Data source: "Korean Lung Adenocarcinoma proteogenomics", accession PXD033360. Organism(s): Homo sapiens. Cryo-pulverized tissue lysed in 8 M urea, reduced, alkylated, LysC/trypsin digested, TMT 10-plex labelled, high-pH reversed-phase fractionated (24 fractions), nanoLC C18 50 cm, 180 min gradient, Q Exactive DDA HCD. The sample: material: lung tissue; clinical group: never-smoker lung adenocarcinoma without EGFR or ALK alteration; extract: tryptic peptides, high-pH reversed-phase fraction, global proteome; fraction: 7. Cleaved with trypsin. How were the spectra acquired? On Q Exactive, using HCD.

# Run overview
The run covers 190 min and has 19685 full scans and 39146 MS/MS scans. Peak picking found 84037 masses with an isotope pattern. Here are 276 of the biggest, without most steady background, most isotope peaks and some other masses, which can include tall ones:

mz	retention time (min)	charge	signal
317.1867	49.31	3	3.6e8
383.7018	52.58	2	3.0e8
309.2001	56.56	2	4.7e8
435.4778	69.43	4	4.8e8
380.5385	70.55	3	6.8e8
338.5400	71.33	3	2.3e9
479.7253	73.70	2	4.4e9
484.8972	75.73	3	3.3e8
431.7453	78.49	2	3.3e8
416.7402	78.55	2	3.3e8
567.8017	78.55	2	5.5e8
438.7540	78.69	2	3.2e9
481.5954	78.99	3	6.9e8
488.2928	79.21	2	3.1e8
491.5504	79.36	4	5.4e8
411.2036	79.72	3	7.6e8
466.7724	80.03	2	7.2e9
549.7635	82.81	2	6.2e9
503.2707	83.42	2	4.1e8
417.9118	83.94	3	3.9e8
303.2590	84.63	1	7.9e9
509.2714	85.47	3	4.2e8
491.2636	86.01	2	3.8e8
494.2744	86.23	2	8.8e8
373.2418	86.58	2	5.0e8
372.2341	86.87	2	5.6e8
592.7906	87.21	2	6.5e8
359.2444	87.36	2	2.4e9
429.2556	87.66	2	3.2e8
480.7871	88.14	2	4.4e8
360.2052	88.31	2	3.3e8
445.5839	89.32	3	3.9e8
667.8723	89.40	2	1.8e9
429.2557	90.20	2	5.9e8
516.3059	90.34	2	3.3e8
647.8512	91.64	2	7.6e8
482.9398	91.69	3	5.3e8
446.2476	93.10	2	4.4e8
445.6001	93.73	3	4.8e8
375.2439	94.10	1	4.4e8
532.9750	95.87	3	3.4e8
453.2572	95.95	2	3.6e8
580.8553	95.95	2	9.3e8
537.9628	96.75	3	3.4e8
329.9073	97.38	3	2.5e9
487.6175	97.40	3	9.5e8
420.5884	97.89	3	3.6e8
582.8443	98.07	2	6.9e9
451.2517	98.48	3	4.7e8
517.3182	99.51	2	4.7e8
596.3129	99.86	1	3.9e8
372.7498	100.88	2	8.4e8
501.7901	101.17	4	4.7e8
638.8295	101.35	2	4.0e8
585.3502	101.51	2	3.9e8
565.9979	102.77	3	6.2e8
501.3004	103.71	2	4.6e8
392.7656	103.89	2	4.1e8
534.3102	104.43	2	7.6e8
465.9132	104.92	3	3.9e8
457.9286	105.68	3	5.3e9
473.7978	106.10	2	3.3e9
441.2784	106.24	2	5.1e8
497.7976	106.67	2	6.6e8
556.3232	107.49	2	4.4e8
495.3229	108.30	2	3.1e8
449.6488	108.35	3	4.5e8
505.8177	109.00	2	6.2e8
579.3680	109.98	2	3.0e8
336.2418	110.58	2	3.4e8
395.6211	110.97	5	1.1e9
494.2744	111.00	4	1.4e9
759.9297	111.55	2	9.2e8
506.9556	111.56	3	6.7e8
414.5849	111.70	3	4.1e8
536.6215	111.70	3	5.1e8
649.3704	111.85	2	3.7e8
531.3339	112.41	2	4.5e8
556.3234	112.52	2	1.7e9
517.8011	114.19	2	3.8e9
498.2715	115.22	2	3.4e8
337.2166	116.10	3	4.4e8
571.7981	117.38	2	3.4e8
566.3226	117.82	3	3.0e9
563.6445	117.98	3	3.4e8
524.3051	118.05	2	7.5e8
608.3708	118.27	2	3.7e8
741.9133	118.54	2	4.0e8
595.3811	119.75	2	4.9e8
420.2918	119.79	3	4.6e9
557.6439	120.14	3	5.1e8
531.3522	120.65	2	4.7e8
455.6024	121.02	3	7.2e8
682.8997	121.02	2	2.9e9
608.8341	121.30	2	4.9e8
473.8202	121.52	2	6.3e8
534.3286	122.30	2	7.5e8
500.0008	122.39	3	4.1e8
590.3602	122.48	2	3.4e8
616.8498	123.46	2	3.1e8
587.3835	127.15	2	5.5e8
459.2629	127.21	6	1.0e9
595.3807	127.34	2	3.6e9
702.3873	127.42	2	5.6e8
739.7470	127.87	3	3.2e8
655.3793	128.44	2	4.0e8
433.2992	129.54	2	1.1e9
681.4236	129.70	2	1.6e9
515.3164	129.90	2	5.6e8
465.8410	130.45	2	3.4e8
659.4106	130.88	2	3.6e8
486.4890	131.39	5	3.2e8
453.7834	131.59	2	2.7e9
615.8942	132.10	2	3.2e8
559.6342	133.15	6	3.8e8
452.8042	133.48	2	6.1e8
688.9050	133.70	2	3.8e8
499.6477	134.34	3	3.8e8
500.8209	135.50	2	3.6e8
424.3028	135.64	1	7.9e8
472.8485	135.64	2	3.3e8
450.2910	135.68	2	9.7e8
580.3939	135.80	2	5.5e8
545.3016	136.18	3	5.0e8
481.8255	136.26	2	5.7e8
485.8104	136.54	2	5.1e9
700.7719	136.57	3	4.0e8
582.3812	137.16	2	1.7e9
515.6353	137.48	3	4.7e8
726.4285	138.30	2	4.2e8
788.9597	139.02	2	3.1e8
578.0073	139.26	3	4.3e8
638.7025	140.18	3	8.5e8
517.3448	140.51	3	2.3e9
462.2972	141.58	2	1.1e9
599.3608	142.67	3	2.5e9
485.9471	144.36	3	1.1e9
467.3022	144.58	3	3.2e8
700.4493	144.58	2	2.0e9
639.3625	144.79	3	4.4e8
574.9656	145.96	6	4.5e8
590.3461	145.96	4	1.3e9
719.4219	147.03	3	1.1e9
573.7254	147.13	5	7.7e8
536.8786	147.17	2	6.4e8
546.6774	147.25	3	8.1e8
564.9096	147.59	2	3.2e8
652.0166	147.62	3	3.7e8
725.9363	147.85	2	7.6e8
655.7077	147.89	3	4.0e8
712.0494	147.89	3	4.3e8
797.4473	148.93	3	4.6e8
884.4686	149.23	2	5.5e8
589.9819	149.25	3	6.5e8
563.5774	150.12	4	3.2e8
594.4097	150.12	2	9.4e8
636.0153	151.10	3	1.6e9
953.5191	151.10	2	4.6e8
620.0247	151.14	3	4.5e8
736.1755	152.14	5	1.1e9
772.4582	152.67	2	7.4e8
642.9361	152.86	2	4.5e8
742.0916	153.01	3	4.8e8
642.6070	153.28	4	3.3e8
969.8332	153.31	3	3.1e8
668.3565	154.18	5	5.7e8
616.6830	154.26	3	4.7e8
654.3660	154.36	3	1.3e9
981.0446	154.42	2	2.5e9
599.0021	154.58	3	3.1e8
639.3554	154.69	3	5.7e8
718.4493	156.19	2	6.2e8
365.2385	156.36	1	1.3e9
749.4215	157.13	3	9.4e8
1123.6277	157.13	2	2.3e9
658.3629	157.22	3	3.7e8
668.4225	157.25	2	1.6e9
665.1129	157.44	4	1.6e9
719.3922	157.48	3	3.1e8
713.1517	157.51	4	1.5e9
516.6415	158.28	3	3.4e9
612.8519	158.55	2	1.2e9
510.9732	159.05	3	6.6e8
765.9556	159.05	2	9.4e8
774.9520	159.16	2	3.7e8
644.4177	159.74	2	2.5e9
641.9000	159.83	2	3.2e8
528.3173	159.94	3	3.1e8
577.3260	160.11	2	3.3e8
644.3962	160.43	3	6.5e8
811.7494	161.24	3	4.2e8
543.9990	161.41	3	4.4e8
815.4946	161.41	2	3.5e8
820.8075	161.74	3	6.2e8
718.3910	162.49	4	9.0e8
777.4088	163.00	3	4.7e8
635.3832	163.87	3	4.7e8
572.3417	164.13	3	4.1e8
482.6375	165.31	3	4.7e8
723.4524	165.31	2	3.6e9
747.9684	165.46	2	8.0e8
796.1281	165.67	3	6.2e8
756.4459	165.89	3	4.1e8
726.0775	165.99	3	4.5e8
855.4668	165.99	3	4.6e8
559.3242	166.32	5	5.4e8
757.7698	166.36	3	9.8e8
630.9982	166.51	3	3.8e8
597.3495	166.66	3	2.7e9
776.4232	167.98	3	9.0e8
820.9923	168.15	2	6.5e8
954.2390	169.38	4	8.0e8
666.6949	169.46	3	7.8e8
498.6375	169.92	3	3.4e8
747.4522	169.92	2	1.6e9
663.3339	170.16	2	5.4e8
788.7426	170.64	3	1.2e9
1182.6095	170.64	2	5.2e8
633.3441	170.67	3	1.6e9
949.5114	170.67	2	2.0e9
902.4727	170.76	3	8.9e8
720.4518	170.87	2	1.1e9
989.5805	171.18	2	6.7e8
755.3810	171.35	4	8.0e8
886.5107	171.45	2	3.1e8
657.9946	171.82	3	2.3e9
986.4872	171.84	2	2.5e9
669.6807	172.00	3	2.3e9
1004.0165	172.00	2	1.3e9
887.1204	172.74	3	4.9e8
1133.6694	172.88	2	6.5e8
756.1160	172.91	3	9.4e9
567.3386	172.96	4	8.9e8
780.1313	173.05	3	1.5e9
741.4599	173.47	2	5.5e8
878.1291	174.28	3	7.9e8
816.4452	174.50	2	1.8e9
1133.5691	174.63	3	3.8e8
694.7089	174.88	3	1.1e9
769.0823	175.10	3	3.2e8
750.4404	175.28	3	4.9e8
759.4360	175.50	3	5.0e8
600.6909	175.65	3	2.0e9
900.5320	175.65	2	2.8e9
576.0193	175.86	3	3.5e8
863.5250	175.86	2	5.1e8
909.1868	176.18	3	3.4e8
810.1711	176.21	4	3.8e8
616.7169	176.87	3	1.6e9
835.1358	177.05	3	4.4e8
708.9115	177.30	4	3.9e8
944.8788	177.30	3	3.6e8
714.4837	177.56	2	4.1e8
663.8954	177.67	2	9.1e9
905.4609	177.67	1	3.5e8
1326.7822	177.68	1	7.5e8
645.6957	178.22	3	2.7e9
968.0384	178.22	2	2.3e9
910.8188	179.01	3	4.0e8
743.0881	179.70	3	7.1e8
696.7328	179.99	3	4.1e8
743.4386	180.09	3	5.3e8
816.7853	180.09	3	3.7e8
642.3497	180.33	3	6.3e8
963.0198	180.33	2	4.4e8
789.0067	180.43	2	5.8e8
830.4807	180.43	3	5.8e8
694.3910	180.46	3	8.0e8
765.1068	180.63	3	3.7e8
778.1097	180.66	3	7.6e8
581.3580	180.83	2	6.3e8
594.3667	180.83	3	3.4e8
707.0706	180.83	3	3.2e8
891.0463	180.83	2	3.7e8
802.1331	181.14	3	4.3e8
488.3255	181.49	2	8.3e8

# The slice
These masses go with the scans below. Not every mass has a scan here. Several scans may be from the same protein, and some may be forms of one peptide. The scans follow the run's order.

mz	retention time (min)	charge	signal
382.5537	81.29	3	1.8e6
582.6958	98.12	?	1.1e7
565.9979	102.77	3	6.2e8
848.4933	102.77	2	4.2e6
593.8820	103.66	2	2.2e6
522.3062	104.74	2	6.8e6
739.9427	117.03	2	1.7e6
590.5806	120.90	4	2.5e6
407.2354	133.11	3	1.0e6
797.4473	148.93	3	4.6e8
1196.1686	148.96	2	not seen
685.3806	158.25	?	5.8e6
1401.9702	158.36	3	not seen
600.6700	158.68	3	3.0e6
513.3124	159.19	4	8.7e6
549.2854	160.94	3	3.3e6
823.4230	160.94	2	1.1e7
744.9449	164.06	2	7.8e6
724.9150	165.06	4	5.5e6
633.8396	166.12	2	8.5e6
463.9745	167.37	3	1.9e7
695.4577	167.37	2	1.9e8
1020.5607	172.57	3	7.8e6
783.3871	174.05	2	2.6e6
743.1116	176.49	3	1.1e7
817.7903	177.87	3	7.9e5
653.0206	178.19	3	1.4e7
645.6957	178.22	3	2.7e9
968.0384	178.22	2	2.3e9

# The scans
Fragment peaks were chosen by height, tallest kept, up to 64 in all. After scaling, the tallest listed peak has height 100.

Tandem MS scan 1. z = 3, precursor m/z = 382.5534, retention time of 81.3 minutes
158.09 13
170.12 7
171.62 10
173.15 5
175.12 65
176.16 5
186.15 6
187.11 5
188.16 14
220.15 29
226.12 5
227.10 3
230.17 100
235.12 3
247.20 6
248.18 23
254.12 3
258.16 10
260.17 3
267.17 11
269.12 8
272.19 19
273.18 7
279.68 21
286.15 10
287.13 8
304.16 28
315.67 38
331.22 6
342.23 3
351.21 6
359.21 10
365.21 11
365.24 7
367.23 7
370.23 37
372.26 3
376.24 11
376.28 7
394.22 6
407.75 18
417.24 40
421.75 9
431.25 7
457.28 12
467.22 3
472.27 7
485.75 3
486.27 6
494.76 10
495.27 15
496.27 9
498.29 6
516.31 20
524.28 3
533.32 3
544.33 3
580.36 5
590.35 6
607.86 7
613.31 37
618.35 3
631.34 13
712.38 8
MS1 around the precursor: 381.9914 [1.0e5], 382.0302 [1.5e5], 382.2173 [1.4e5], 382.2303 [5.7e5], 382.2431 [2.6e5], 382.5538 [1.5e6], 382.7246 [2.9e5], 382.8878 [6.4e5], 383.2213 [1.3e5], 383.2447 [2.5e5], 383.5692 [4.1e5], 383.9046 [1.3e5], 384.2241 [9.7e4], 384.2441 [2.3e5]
Possible sequences: {"[TMT6plex]-ERDVLER": "almost certain"}
Annotation: 230.17 tag ion | 175.12 y1 | 417.24 y3 | 315.67 b3++ | 613.31 b3-NH3 | 304.16 y2 | 516.31 y4 | 158.09 y1-NH3 | 631.34 y5 | 365.21 b4++ | 359.21 b1 | 258.16 b2++ | 286.15 y2-H2O | 421.75 b5++ | 287.13 y2-NH3 | 712.38 b4-NH3 | 486.27 b6++ | 498.29 b2-NH3 | 394.22 y6++ | 331.22 a1

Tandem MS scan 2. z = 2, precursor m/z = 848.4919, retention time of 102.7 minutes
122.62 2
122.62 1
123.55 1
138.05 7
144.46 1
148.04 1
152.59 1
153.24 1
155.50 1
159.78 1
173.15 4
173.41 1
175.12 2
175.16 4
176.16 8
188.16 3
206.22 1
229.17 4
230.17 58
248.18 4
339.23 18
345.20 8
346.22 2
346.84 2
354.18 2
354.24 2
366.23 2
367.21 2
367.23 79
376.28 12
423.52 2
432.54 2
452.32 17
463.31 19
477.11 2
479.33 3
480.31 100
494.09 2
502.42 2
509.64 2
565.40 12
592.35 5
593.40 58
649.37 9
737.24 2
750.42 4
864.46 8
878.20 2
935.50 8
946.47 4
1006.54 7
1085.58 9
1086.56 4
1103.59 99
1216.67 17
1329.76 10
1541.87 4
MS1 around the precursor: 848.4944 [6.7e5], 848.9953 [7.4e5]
Possible sequences: {"[TMT6plex]-HLIPAANTGESK[TMT6plex]": "almost certain"}
Annotation: 480.31 b2 | 1103.59 y9 | 367.23 b1 | 230.17 tag ion | 593.40 b3 | 463.31 y2 | 339.23 a1 | 1216.67 y10 | 452.32 a2 | 565.40 a3 | 376.28 y1 | 1329.76 y11 | 649.37 y4 | 1085.58 y9-H2O | 864.46 y6 | 935.50 y7 | 1006.54 y8 | 592.35 y3 | 750.42 y5 | 1086.56 y9-NH3 | 354.18 PAAN internal

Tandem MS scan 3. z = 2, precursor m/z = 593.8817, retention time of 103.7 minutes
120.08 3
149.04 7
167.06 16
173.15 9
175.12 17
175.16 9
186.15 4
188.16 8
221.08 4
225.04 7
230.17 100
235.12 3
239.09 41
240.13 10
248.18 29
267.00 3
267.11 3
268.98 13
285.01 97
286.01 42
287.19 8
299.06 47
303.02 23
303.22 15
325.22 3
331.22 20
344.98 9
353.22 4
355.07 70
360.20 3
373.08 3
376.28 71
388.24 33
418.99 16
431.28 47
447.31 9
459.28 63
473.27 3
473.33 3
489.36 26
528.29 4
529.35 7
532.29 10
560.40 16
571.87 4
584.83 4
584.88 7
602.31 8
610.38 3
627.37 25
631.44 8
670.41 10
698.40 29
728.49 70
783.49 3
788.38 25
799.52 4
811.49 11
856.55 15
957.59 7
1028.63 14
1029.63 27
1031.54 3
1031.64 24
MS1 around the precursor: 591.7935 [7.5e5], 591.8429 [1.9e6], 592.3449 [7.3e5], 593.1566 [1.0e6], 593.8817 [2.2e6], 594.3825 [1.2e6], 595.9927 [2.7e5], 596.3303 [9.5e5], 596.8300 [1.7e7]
Possible sequences: {"[TMT6plex]-TGAPAAIK[TMT6plex]": "almost certain"}
Annotation: 230.17 tag ion | 376.28 y1 | 728.49 y5 | 459.28 b3 | 431.28 a3 | 388.24 b2 | 698.40 b6 | 489.36 y2 | 627.37 b5 | 331.22 b1 | 560.40 y3 | 303.22 a1 | 856.55 y7 | 811.49 b7 | 240.13 APA internal | 670.41 a6 | 631.44 y4 | 584.88 precursor-H2O++ | 799.52 y6 | 353.22 PAAI internal | 783.49 a7

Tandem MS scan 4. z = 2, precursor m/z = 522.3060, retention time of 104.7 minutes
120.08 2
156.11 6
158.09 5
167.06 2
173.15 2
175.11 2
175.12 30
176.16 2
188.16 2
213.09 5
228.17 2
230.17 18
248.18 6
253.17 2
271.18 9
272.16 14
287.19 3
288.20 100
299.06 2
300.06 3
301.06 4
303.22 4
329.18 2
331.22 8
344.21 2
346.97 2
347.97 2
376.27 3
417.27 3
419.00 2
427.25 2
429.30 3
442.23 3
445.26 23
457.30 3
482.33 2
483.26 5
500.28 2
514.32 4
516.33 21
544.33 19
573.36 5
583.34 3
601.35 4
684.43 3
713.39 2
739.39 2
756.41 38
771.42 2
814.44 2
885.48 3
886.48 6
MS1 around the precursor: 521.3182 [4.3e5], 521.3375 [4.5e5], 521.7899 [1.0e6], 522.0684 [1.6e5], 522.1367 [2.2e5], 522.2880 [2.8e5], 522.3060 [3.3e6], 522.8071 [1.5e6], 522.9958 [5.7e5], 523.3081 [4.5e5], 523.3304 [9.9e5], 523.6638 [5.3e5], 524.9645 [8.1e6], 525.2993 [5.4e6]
Possible sequences: {"[TMT6plex]-TNVPDIR": "highly likely"}
Annotation: 288.20 y2 | 756.41 b5 | 175.12 y1 | 445.26 b2 | 516.33 a3 | 544.33 b3 | 230.17 tag ion | 271.18 y2-NH3 | 331.22 b1 | 213.09 PD internal | 158.09 y1-NH3 | 483.26 y4-NH3 | 303.22 a1 | 417.27 a2 | 713.39 y6 | 427.25 b2-H2O | 739.39 b5-NH3 | 500.28 y4

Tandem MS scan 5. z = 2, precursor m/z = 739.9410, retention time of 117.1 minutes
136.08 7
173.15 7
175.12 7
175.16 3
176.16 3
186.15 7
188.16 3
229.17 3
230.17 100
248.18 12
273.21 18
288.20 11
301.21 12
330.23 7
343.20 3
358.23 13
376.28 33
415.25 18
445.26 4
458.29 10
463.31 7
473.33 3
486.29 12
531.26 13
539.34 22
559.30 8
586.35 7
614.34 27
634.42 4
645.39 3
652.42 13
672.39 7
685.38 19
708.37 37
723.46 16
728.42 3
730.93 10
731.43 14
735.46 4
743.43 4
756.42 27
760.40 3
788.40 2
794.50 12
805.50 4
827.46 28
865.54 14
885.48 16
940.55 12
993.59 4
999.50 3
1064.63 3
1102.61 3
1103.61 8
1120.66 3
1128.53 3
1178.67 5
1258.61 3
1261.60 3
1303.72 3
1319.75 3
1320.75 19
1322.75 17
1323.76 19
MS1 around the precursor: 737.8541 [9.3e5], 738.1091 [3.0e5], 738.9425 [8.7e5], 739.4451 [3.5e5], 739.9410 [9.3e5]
Possible sequences: {"[TMT6plex]-ANAQAAALYK[TMT6plex]": "almost certain"}
Annotation: 230.17 tag ion | 376.28 y1 | 827.46 b7 | 756.42 b6 | 614.34 b4 | 539.34 y2 | 685.38 b5 | 415.25 b2 | 273.21 a1 | 723.46 y4 | 731.43 precursor-NH3++ | 865.54 y6 | 652.42 y3 | 486.29 b3 | 940.55 b8 | 301.21 b1 | 794.50 y5 | 730.93 precursor-H2O++ | 458.29 a3 | 1103.61 b9 | 586.35 a4 | 136.08 immonium Y | 1178.67 y9 | 993.59 y7 | 728.42 a6 | 1064.63 y8
Looks chimeric with: [TMT6plex]-QSNLATGLSK[TMT6plex] (2+), giving 445.26 b2 | 463.31 y2 | 559.30 b3 | 672.39 b4 | 743.43 b5 | 805.50 y6

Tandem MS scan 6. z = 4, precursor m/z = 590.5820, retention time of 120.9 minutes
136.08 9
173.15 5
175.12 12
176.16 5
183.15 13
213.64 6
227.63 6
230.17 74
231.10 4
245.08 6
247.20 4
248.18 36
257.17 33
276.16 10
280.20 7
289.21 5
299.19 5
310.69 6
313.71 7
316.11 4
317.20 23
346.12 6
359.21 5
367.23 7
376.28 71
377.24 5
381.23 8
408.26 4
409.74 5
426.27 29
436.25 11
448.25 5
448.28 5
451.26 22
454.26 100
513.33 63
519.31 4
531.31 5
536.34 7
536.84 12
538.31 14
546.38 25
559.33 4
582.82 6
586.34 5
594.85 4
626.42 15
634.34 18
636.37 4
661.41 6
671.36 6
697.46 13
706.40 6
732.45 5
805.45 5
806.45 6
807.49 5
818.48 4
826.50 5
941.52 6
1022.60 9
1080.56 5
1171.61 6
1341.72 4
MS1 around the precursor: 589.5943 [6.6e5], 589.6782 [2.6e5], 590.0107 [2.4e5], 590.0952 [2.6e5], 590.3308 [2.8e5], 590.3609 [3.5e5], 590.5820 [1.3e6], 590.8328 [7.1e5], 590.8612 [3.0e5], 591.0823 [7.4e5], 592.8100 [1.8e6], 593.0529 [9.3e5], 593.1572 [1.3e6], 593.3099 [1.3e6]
Possible sequences: {"[TMT6plex]-SHPPIGTVGLTEDEAIHK[TMT6plex]": "almost certain"}
Annotation: 454.26 b2 | 230.17 tag ion | 376.28 y1 | 513.33 y2 | 257.17 y2++ | 426.27 a2 | 317.20 b1 | 451.26 b7-H2O++ | 634.34 y9-NH3++ | 626.42 y3 | 538.31 b9++ | 697.46 y4 | 436.25 b2-H2O | 276.16 b3++ | 381.23 b5++ | 313.71 y3++ | 245.08 ED internal | 941.52 y6 | 1171.61 y8 | 227.63 b2++ | 671.36 y10++ | 346.12 TED internal | 409.74 b6++ | 826.50 y5 | 289.21 a1 | 594.85 b10++ | 818.48 b6 | 316.11 DEA internal | 1341.72 y10 | 231.10 TE internal | 636.37 b11-H2O++

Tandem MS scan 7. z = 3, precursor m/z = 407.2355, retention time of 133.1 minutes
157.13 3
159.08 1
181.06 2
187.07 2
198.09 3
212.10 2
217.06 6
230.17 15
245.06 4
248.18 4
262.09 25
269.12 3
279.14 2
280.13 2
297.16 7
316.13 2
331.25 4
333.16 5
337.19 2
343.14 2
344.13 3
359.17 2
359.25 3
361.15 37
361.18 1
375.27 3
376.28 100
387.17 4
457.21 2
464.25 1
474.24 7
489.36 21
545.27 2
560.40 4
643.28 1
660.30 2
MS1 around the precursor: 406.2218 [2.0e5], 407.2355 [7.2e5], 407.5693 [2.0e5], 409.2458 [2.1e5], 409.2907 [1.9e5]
Possible sequences: {"M[Oxidation]NVLADALK[TMT6plex]": "almost certain"}
Annotation: 376.28 y1 | 361.15 b3 | 262.09 b2 | 489.36 y2 | 230.17 tag ion | 297.16 b3-CH4SO | 474.24 b4 | 333.16 a3 | 245.06 b2-NH3 | 560.40 y3 | 359.25 y1-NH3 | 344.13 b3-NH3 | 198.09 b2-CH4SO | 187.07 AD internal | 660.30 b6 | 545.27 b5 | 457.21 b4-NH3 | 343.14 b3-H2O | 159.08 AD-CO internal | 643.28 b6-NH3

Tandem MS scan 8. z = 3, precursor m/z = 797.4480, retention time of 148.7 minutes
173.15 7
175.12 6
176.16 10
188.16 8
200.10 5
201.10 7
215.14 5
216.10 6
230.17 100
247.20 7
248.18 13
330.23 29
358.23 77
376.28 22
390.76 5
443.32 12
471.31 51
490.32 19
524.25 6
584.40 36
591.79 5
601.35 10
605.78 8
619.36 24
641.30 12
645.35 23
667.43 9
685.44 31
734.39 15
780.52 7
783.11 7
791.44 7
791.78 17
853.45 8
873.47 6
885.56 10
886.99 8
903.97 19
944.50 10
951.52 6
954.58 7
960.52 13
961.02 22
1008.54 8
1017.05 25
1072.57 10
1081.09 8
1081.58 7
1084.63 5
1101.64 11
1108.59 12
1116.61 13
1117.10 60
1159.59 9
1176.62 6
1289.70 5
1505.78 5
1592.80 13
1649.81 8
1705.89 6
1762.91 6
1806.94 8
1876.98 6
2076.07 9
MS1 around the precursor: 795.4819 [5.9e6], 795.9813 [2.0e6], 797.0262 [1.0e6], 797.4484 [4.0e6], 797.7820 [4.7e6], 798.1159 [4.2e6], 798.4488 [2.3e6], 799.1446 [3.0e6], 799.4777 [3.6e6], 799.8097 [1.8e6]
Possible sequences: {"[TMT6plex]-QLLTLSSELSQARDENK[TMT6plex]": "almost certain"}
Annotation: 230.17 tag ion | 358.23 b1 | 471.31 b2 | 584.40 b3 | 685.44 b4 | 330.23 a1 | 1017.05 y16++ | 619.36 y3 | 645.35 y9++ | 961.02 y15++ iso1 | 376.28 y1 | 490.32 y2 | 903.97 y14++ | 791.78 precursor-NH3+++ | 734.39 y4 | 1592.80 y12 | 960.52 y15++ | 443.32 a2 | 1101.64 b8 | 885.56 b6 | 944.50 y6-NH3 | 601.35 y3-H2O | 667.43 b4-H2O | 1159.59 y8-NH3 | 853.45 y13++ | 1008.54 y16-NH3++ | 1806.94 y14 | 780.52 b5-H2O | 791.44 precursor-H2O+++ | 954.58 b7-H2O | 216.10 SQ internal | 1176.62 y8 | 1705.89 y13 | 873.47 y5-NH3 | 951.52 y15-H2O++ | 1289.70 y9 | 200.10 QA internal | 1505.78 y11 | 215.14 LT internal

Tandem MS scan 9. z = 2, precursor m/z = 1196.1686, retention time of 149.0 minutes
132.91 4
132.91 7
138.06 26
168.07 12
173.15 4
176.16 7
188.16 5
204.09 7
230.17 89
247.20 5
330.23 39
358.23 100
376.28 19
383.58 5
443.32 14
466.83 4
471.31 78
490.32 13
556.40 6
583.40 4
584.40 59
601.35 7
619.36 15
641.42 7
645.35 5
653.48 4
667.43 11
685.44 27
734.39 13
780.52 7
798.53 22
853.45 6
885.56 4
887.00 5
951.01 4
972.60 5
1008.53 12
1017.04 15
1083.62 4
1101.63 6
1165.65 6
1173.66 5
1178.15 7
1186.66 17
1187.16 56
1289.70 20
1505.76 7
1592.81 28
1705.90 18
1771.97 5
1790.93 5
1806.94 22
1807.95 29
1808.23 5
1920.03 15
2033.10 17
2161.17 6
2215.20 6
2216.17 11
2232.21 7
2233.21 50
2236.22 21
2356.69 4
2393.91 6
Possible sequences: {"[TMT6plex]-QLLTLSSELSQARDENK[TMT6plex] at M+1": "almost certain"}
Annotation: 358.23 b1 | 230.17 tag ion | 471.31 b2 | 584.40 b3 | 1187.16 precursor-NH3++ | 330.23 a1 | 1807.95 y14 iso1 | 1592.81 y12 | 685.44 b4 | 798.53 b5 | 1806.94 y14 | 1289.70 y9 | 376.28 y1 | 1705.90 y13 | 1186.66 precursor-H2O++ | 2033.10 y16 | 619.36 y3 | 1920.03 y15 | 443.32 a2 | 490.32 y2 | 734.39 y4 | 667.43 b4-H2O | 601.35 y3-H2O | 780.52 b5-H2O | 1101.63 b8 | 853.45 y13++ | 556.40 a3 | 1771.97 b14 | 972.60 b7 | 645.35 y9++ | 1083.62 b8-H2O | 885.56 b6 | 951.01 b15++

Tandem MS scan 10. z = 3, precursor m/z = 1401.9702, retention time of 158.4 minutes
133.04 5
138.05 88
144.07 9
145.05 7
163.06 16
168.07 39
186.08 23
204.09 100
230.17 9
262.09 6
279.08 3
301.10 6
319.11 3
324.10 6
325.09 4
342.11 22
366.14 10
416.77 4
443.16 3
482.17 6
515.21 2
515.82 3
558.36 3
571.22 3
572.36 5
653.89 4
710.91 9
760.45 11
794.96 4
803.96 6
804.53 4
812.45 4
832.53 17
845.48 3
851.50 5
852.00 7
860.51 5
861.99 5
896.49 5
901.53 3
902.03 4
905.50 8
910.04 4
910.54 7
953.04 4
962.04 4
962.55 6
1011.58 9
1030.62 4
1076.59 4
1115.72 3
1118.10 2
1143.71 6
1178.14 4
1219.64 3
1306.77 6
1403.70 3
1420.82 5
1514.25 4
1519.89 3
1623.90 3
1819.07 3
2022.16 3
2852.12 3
Possible sequences: unassigned

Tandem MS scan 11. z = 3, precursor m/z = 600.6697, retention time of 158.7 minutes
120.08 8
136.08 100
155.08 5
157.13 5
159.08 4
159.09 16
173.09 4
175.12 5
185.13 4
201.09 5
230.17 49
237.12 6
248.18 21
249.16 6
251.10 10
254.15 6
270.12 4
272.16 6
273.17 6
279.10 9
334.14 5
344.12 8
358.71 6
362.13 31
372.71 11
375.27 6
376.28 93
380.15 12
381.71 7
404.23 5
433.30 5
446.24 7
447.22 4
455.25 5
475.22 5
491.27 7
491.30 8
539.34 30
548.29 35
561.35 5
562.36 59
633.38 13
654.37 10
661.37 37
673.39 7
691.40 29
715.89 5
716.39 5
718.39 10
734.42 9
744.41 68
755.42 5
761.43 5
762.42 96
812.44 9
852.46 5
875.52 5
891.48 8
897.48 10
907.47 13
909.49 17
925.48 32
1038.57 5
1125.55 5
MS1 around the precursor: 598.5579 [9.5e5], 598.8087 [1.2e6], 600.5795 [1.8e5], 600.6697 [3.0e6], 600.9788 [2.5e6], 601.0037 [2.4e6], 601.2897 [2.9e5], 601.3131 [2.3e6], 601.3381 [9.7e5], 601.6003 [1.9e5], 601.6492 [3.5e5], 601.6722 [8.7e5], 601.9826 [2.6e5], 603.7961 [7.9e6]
Possible sequences: {"[TMT6plex]-SSSGLTYIAEWK[TMT6plex]": "almost certain"}
Annotation: 136.08 immonium Y | 762.42 b6 | 376.28 y1 | 744.41 b6-H2O | 562.36 y2 | 230.17 tag ion | 661.37 b5 | 548.29 b4 | 925.48 b7 | 691.40 y3 | 159.09 immonium W | 907.47 b7-H2O | 633.38 a5 | 897.48 a7 | 734.42 a6 | 491.27 b3 | 673.39 y3-H2O | 272.16 GLT internal | 254.15 GLT-H2O internal | 273.17 y2-NH3++ | 875.52 y5 | 404.23 b2 | 1038.57 b8 | 157.13 IA-CO internal | 201.09 AE internal | 185.13 IA internal | 173.09 AE-CO internal

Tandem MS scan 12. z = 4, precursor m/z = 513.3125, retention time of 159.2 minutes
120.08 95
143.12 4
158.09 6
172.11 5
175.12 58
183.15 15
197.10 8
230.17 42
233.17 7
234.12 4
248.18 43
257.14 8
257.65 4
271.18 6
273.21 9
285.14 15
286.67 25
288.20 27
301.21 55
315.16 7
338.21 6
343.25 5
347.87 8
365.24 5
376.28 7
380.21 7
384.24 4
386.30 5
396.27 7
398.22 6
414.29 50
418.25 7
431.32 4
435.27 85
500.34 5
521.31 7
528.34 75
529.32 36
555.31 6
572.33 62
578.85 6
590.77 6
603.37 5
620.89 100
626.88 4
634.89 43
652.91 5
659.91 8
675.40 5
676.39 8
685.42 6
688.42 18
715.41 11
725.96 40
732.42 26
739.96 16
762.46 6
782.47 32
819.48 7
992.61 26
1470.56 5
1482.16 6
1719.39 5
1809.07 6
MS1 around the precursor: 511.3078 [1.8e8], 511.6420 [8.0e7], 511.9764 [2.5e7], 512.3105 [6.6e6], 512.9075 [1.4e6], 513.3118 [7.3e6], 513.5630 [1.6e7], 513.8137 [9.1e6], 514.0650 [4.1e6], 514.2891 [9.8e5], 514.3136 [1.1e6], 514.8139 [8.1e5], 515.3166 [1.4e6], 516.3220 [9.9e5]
Possible sequences: {"[TMT6plex]-ALNFGLGRPLPLHFLR": "almost certain"}
Annotation: 120.08 immonium F | 435.27 y3 | 528.34 b3 | 572.33 y4 | 175.12 y1 | 301.21 b1 | 414.29 b2 | 634.89 b10++ | 230.17 tag ion | 782.47 y6 | 288.20 y2 | 992.61 y8 | 732.42 b5 | 286.67 y4++ | 688.42 y12++ | 739.96 b12++ | 285.14 HF internal | 715.41 b5-NH3 | 273.21 a1 | 659.91 y11++ | 257.14 HF-CO internal | 521.31 b8-NH3++ | 418.25 y3-NH3 | 271.18 y2-NH3 | 685.42 y5 | 158.09 y1-NH3 | 398.22 LHF internal | 555.31 y4-NH3 | 386.30 a2 | 500.34 a3 | 675.40 b4 | 603.37 y10++ | 384.24 GLGR internal

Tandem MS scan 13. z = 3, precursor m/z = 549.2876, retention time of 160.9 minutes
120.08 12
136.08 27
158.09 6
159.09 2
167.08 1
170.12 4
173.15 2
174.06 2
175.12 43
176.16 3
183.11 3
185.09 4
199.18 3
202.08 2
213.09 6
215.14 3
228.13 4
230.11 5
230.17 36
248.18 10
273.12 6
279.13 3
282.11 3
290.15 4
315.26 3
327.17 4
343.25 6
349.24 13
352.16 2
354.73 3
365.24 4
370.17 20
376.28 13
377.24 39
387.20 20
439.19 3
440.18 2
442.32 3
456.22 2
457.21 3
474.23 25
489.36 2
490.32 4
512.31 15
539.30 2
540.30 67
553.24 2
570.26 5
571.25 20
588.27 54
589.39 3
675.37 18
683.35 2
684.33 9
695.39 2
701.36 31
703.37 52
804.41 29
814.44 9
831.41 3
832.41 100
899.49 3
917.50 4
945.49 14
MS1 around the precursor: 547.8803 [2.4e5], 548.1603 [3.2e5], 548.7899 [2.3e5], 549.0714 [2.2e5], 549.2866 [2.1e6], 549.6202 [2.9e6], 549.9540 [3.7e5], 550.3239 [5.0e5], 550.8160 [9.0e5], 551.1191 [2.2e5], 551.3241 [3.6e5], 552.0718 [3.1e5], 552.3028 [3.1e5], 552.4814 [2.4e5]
Possible sequences: {"[TMT6plex]-FYYEILNSPDR": "almost certain"}
Annotation: 832.41 b4 | 540.30 b2 | 588.27 y5 | 703.37 b3 | 175.12 y1 | 377.24 b1 | 230.17 tag ion | 701.36 y6 | 804.41 a4 | 136.08 immonium Y | 474.23 y4 | 370.17 y3-NH3 | 571.25 y5-NH3 | 387.20 y3 | 675.37 a3 | 512.31 a2 | 945.49 b5 | 349.24 a1 | 120.08 immonium F | 814.44 y7 | 684.33 y6-NH3 | 213.09 PD internal | 273.12 y2-NH3 | 158.09 y1-NH3 | 570.26 y5-H2O | 917.50 a5 | 228.13 LN internal | 290.15 y2 | 185.09 SP internal | 457.21 y4-NH3 | 456.22 y4-H2O | 683.35 y6-H2O | 202.08 NS internal | 167.08 SP-H2O internal

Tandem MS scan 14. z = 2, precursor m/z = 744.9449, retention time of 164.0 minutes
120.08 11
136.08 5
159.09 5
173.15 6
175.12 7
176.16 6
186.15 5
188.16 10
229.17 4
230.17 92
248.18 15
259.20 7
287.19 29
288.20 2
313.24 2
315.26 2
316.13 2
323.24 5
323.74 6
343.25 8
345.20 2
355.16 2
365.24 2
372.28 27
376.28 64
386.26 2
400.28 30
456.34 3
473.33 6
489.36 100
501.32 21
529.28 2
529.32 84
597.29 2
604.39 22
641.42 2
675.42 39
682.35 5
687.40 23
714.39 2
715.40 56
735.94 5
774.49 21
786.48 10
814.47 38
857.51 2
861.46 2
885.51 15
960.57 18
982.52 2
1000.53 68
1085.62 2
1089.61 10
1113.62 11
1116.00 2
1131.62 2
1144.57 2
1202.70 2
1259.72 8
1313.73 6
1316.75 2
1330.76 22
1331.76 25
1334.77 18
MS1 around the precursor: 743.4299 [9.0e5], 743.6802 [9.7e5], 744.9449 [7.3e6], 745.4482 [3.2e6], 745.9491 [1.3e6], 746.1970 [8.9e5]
Possible sequences: {"[TMT6plex]-GLEWVAN[Deamidated]IK[TMT6plex]": "almost certain"}
Annotation: 489.36 y2 | 230.17 tag ion | 529.32 b3 | 1000.53 b7 | 376.28 y1 | 715.40 b4 | 675.42 y4 | 814.47 b5 | 400.28 b2 | 287.19 b1 | 372.28 a2 | 687.40 a4 | 604.39 y3 | 501.32 a3 | 774.49 y5 | 960.57 y6 | 885.51 b6 | 1113.62 b8 | 1089.61 y7 | 786.48 a5 | 259.20 a1 | 735.94 precursor-H2O++ | 159.09 immonium W | 857.51 a6 | 1202.70 y8 | 982.52 b7-H2O | 1085.62 a8 | 316.13 EW internal

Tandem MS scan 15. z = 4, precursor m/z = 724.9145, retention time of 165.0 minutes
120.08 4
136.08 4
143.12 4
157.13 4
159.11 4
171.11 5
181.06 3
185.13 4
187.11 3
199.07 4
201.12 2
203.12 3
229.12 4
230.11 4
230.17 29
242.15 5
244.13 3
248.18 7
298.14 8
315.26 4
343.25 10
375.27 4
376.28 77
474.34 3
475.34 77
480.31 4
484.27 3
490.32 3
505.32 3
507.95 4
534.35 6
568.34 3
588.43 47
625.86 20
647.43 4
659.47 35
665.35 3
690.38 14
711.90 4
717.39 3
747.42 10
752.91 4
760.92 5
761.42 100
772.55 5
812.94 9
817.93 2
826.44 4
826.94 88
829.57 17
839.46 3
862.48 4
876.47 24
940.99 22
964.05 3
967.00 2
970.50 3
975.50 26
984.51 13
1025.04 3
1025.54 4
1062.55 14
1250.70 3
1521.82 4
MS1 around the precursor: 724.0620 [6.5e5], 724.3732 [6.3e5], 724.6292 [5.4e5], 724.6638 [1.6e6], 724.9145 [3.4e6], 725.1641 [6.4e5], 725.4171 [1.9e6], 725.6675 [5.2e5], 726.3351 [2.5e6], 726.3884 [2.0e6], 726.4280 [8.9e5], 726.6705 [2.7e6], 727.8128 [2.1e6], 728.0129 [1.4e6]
Possible sequences: {"[TMT6plex]-LHTIVRGEDEAAMVESVGLALVK[TMT6plex] at M+1": "almost certain"}
Annotation: 761.42 b12++ | 826.94 b13++ | 376.28 y1 | 475.34 y2 | 588.43 y3 | 659.47 y4 | 230.17 tag ion | 975.50 b16-H2O++ | 876.47 b14++ | 940.99 b15++ | 625.86 b9++ | 829.57 y6 | 1062.55 b18++ | 690.38 b10++ | 984.51 b16++ | 343.25 b1 | 171.11 GL internal | 242.15 GLA internal | 772.55 y5 | 185.13 LA internal | 157.13 LA-CO internal | 315.26 a1 | 507.95 b12+++ | 480.31 b2 | 752.91 b12-NH3++ | 1025.54 b17-NH3++ | 229.12 VE internal | 1521.82 b12 | 159.11 SV-CO internal | 143.12 GL-CO internal | 484.27 b11+++ | 187.11 SV internal | 717.39 b11-NH3++ | 244.13 SVG internal | 1250.70 b9 | 568.34 b8++ | 1025.04 b17-H2O++ | 817.93 b13-H2O++ | 201.12 VE-CO internal

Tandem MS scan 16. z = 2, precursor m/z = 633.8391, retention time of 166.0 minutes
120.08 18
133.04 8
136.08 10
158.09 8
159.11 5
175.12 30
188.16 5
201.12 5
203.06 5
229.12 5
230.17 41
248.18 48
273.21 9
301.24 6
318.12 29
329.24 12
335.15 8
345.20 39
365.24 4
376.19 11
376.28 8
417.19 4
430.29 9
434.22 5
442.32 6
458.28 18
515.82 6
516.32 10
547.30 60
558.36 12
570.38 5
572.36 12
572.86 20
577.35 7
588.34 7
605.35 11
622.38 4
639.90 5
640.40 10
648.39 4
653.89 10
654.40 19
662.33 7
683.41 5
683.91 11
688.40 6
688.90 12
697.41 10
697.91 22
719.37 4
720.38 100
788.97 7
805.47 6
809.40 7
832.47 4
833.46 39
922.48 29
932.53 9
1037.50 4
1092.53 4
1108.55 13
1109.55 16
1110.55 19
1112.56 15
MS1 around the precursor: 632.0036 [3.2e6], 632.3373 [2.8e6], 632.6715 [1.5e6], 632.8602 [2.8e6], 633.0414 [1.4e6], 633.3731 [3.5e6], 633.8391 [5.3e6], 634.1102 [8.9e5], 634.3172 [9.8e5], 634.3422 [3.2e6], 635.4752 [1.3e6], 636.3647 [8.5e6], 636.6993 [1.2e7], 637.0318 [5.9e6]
Possible sequences: {"[TMT6plex]-DLFDLVC[Carbamidomethyl]R": "almost certain"}
Annotation: 720.38 b4 | 547.30 y4 | 230.17 tag ion | 345.20 b1 | 833.46 b5 | 175.12 y1 | 318.12 y2-NH3 | 922.48 y7 | 458.28 b2 | 120.08 immonium F | 605.35 b3 | 376.19 LFD internal | 430.29 a2 | 932.53 b6 | 133.04 immonium C(cam) | 158.09 y1-NH3 | 335.15 y2 | 809.40 y6 | 662.33 y5 | 577.35 a3 | 805.47 a5 | 201.12 DL-CO internal | 434.22 y3 | 229.12 DL internal | 417.19 y3-NH3

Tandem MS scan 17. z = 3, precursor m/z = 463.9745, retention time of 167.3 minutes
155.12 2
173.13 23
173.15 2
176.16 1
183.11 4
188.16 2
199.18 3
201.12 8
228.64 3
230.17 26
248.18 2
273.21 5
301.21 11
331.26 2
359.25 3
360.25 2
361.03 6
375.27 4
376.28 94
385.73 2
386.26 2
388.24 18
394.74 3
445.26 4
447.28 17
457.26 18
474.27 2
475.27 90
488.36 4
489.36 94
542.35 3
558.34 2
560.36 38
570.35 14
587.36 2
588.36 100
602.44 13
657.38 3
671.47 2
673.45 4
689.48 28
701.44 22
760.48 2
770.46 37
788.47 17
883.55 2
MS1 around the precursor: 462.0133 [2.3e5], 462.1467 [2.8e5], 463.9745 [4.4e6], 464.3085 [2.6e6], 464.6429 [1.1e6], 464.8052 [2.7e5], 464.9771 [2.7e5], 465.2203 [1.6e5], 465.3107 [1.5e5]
Possible sequences: {"[TMT6plex]-ASSLISLLK[TMT6plex]": "almost certain"}
Annotation: 588.36 b4 | 489.36 y2 | 376.28 y1 | 475.27 b3 | 560.36 a4 | 770.46 b6-H2O | 689.48 y4 | 230.17 tag ion | 173.13 SL-CO internal | 701.44 b5 | 388.24 b2 | 457.26 b3-H2O | 788.47 b6 | 447.28 a3 | 570.35 b4-H2O | 602.44 y3 | 301.21 b1 | 201.12 SL internal | 273.21 a1 | 673.45 a5 | 183.11 SL-H2O internal | 359.25 y1-NH3 | 760.48 a6 | 883.55 b7-H2O | 360.25 a2 | 671.47 y4-H2O

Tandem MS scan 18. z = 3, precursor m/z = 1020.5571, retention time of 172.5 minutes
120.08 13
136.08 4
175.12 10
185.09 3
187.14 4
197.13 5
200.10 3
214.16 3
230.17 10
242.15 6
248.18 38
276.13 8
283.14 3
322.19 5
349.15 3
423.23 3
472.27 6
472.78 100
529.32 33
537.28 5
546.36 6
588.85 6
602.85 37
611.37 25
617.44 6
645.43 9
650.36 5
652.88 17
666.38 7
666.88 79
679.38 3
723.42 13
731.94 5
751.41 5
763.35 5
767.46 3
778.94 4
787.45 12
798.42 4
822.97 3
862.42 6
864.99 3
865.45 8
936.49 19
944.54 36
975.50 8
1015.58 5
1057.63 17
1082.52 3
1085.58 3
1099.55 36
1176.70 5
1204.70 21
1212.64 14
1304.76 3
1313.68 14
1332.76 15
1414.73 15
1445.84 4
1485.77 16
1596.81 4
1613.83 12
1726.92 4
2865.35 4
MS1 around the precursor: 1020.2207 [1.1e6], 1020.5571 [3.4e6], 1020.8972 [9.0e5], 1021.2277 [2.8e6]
Possible sequences: none found

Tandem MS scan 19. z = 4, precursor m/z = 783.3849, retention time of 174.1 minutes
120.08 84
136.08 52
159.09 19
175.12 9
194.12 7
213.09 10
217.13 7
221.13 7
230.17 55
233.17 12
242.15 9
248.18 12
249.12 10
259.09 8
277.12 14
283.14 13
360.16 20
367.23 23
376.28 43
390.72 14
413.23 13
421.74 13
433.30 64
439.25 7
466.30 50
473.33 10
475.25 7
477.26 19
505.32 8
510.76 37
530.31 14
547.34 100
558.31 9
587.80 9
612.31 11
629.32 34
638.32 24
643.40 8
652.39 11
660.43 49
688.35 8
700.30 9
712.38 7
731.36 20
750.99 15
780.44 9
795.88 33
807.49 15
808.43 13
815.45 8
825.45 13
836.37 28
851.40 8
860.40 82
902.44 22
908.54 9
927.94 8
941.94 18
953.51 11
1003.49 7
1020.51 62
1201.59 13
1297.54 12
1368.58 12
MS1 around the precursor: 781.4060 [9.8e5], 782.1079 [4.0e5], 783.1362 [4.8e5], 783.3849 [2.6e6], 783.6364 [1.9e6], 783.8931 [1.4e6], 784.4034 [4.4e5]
Possible sequences: {"[TMT6plex]-MNHM[Oxidation]LPDPGTWEEYFETFINGK[TMT6plex]": "highly likely"}
Annotation: 547.34 y3 | 120.08 immonium F | 433.30 y2 | 1020.51 b7-CH4SO | 230.17 tag ion | 136.08 immonium Y | 660.43 y4 | 376.28 y1 | 159.09 immonium W | 807.49 y5 | 530.31 y3-NH3 | 808.43 b5-CH4SO | 612.31 b3 | 700.30 PGTWEE internal | 908.54 y6 | 643.40 y4-NH3 | 475.25 b2

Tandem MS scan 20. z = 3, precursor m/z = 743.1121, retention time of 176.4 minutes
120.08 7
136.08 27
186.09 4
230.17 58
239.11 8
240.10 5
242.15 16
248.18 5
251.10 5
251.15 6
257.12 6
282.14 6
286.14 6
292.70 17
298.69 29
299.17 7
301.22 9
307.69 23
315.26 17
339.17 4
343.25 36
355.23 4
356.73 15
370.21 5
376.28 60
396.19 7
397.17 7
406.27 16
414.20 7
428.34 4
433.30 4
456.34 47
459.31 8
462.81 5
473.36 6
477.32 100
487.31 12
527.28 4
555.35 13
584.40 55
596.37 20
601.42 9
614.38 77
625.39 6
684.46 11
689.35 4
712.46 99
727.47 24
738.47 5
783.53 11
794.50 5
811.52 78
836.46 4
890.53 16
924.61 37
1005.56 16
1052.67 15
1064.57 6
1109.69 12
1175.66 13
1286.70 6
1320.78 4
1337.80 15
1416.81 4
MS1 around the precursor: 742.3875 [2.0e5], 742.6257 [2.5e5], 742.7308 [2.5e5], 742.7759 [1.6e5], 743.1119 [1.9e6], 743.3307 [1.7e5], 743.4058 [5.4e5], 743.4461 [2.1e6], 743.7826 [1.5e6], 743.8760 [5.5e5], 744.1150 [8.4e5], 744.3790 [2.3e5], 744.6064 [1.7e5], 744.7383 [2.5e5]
Possible sequences: {"[TMT6plex]-IIQQVLQGLDYLHTK[TMT6plex]": "almost certain"}
Annotation: 477.32 y2 | 712.46 b4 | 811.52 b5 | 614.38 y3 | 376.28 y1 | 230.17 tag ion | 584.40 b3 | 456.34 b2 | 924.61 b6 | 343.25 b1 | 298.69 y3-H2O++ | 136.08 immonium Y | 727.47 y4 | 307.69 y3++ | 596.37 y3-H2O | 315.26 a1 | 890.53 y5 | 1005.56 y6 | 242.15 IQ internal | 1337.80 b10 | 1052.67 b7 | 1175.66 y8 | 1109.69 b8 | 684.46 a4 | 783.53 a5 | 239.11 HT internal | 459.31 y2-H2O | 414.20 QGLD internal | 299.17 LQG internal | 257.12 QQ internal | 286.14 GLD internal | 1286.70 y9-NH3 | 251.15 LH internal | 794.50 b5-NH3 | 370.21 IQQ internal | 355.23 y4-H2O++ | 428.34 a2 | 186.09 QG internal | 1320.78 b10-NH3 | 1416.81 y10

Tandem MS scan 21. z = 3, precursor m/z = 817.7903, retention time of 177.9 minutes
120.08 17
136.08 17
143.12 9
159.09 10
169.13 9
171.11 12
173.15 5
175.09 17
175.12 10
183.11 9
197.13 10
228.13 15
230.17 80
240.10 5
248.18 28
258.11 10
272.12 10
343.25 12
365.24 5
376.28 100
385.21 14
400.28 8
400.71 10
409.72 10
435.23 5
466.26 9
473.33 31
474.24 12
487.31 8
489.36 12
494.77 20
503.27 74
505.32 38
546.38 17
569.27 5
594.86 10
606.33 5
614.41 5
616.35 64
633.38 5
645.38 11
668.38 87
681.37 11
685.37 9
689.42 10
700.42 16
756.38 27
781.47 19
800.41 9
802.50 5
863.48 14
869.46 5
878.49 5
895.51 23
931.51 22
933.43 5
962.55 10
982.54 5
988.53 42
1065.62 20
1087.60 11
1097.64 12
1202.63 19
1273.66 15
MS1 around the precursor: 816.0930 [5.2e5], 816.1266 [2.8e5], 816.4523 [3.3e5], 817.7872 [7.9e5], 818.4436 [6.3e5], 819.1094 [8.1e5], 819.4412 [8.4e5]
Possible sequences: {"[TMT6plex]-GTDLW[Oxidation]LGVDALGLNIYEK[TMT6plex]": "more likely than not"}
Annotation: 376.28 y1 | 668.38 y3 | 230.17 tag ion | 503.27 b3 | 616.35 b4 | 988.53 b7 | 505.32 y2 | 895.51 y5 | 931.51 b6 | 1065.62 y7 | 781.47 y4 | 1202.63 b9 | 136.08 immonium Y | 1273.66 b10 | 228.13 LN internal | 385.21 LGVD internal | 171.11 LG internal | 1087.60 b8 | 159.09 immonium W | 272.12 GVD internal | 800.41 b5-H2O | 143.12 LG-CO internal | 487.31 y2-H2O | 878.49 y5-NH3

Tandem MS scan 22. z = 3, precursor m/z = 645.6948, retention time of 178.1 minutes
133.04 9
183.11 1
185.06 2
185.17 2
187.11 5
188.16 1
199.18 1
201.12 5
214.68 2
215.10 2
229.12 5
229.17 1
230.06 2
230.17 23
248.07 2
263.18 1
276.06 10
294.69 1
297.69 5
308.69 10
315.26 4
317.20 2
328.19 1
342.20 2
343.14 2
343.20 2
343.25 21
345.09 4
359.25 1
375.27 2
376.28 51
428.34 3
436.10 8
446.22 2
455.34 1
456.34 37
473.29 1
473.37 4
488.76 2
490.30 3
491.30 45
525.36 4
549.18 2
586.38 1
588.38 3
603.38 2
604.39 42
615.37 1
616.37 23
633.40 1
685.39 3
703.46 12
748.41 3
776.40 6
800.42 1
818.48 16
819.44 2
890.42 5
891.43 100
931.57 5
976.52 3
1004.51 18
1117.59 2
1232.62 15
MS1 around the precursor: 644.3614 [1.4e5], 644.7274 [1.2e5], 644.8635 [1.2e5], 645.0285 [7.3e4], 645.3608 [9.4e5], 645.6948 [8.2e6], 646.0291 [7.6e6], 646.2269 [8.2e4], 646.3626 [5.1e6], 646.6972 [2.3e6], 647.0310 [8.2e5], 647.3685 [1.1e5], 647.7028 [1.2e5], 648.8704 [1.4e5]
Possible sequences: {"[TMT6plex]-LIC[Carbamidomethyl]C[Carbamidomethyl]DILDVLDK[TMT6plex]": "almost certain"}
Annotation: 891.43 b5 | 376.28 y1 | 491.30 y2 | 604.39 y3 | 456.34 b2 | 230.17 tag ion | 616.37 b3 | 343.25 b1 | 1004.51 b6 | 818.48 y5 | 1232.62 b8 | 703.46 y4 | 276.06 C[Carbamidomethyl]D internal | 133.04 immonium C(cam) | 436.10 C[Carbamidomethyl]C[Carbamidomethyl]D internal | 776.40 b4 | 931.57 y6 | 201.12 DI-CO internal | 229.12 DI internal | 187.11 DV-CO internal | 315.26 a1 | 588.38 a3 | 428.34 a2 | 748.41 a4 | 976.52 a6 | 549.18 IC[Carbamidomethyl]C[Carbamidomethyl]D internal | 1117.59 b7 | 342.20 DIL internal | 215.10 DV internal | 248.07 C[Carbamidomethyl]D-CO internal | 359.25 y1-NH3 | 328.19 LDV internal | 586.38 y3-H2O | 473.29 y2-H2O

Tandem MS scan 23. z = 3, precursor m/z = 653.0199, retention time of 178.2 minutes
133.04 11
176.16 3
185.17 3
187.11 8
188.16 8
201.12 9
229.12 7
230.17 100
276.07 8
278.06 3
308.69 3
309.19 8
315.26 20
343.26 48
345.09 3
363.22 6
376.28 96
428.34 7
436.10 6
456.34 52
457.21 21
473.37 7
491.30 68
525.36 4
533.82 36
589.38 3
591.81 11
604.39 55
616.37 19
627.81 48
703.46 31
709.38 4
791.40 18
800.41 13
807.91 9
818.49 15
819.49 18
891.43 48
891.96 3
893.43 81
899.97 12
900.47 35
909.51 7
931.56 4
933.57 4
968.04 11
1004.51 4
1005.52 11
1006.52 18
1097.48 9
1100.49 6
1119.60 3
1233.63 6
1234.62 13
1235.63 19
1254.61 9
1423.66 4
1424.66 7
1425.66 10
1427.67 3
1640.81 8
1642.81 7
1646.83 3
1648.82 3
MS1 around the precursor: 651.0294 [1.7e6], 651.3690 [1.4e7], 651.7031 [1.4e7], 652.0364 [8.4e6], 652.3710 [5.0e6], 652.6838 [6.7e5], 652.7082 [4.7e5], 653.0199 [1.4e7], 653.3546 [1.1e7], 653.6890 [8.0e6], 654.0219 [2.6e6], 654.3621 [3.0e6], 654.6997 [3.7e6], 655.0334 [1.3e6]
Possible sequences: no peptide assigned

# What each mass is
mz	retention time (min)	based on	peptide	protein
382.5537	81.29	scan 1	[TMT6plex]-ERDVLER	AMPD2
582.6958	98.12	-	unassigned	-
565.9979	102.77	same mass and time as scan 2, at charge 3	[TMT6plex]-HLIPAANTGESK[TMT6plex]	YWHAE
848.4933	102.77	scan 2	[TMT6plex]-HLIPAANTGESK[TMT6plex]	YWHAE
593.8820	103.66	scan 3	[TMT6plex]-TGAPAAIK[TMT6plex]	CAPG
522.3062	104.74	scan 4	[TMT6plex]-TNVPDIR	AMPD2
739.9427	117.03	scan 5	[TMT6plex]-ANAQAAALYK[TMT6plex]	CAPG
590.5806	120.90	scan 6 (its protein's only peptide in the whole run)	[TMT6plex]-SHPPIGTVGLTEDEAIHK[TMT6plex]	GSR (rests on one peptide)
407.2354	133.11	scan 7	M[Oxidation]NVLADALK[TMT6plex]	RPS15A
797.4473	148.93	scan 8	[TMT6plex]-QLLTLSSELSQARDENK[TMT6plex]	EZR
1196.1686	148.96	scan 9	[TMT6plex]-QLLTLSSELSQARDENK[TMT6plex] at M+1	EZR
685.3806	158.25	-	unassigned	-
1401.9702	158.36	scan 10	unassigned	-
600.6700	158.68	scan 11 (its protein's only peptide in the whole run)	[TMT6plex]-SSSGLTYIAEWK[TMT6plex]	MAN1A1 (rests on one peptide)
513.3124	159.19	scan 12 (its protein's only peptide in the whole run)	[TMT6plex]-ALNFGLGRPLPLHFLR	CCNB1 (rests on one peptide)
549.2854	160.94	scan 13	[TMT6plex]-FYYEILNSPDR	YWHAE
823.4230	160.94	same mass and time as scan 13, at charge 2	[TMT6plex]-FYYEILNSPDR	YWHAE
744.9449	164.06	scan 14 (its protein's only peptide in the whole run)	[TMT6plex]-GLEWVAN[Deamidated]IK[TMT6plex]	IGHV3-7 (rests on one peptide)
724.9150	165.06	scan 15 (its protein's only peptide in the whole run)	[TMT6plex]-LHTIVRGEDEAAMVESVGLALVK[TMT6plex] at M+1	GNE (rests on one peptide)
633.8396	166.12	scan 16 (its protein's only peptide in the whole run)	[TMT6plex]-DLFDLVC[Carbamidomethyl]R	NF2 (rests on one peptide)
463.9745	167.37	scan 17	[TMT6plex]-ASSLISLLK[TMT6plex]	EIF4G2
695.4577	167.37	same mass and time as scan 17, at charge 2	[TMT6plex]-ASSLISLLK[TMT6plex]	EIF4G2
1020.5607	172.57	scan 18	unassigned	-
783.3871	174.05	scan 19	[TMT6plex]-MNHM[Oxidation]LPDPGTWEEYFETFINGK[TMT6plex]	-
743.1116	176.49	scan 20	[TMT6plex]-IIQQVLQGLDYLHTK[TMT6plex]	SRPK1
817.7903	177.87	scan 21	[TMT6plex]-GTDLW[Oxidation]LGVDALGLNIYEK[TMT6plex] (uncertain)	EZR, if the peptide is right
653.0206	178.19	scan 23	unassigned	-
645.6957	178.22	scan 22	[TMT6plex]-LIC[Carbamidomethyl]C[Carbamidomethyl]DILDVLDK[TMT6plex]	YWHAE
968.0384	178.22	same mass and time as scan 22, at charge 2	[TMT6plex]-LIC[Carbamidomethyl]C[Carbamidomethyl]DILDVLDK[TMT6plex]	YWHAE

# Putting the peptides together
- Scans 1 and 4: 2 peptides of AMP deaminase 2 (AMPD2, Q01433). These scans cover residues 157-163 and 779-785 of its 825 residues.
- Scans 2, 13 and 22: 3 peptides of 14-3-3 protein epsilon (YWHAE, P62258). These scans cover residues 95-118 and 180-190 of its 255 residues.
- Scans 3 and 5: 2 peptides of Macrophage-capping protein (CAPG, P40121). These scans cover residues 130-137 and 244-253 of its 348 residues.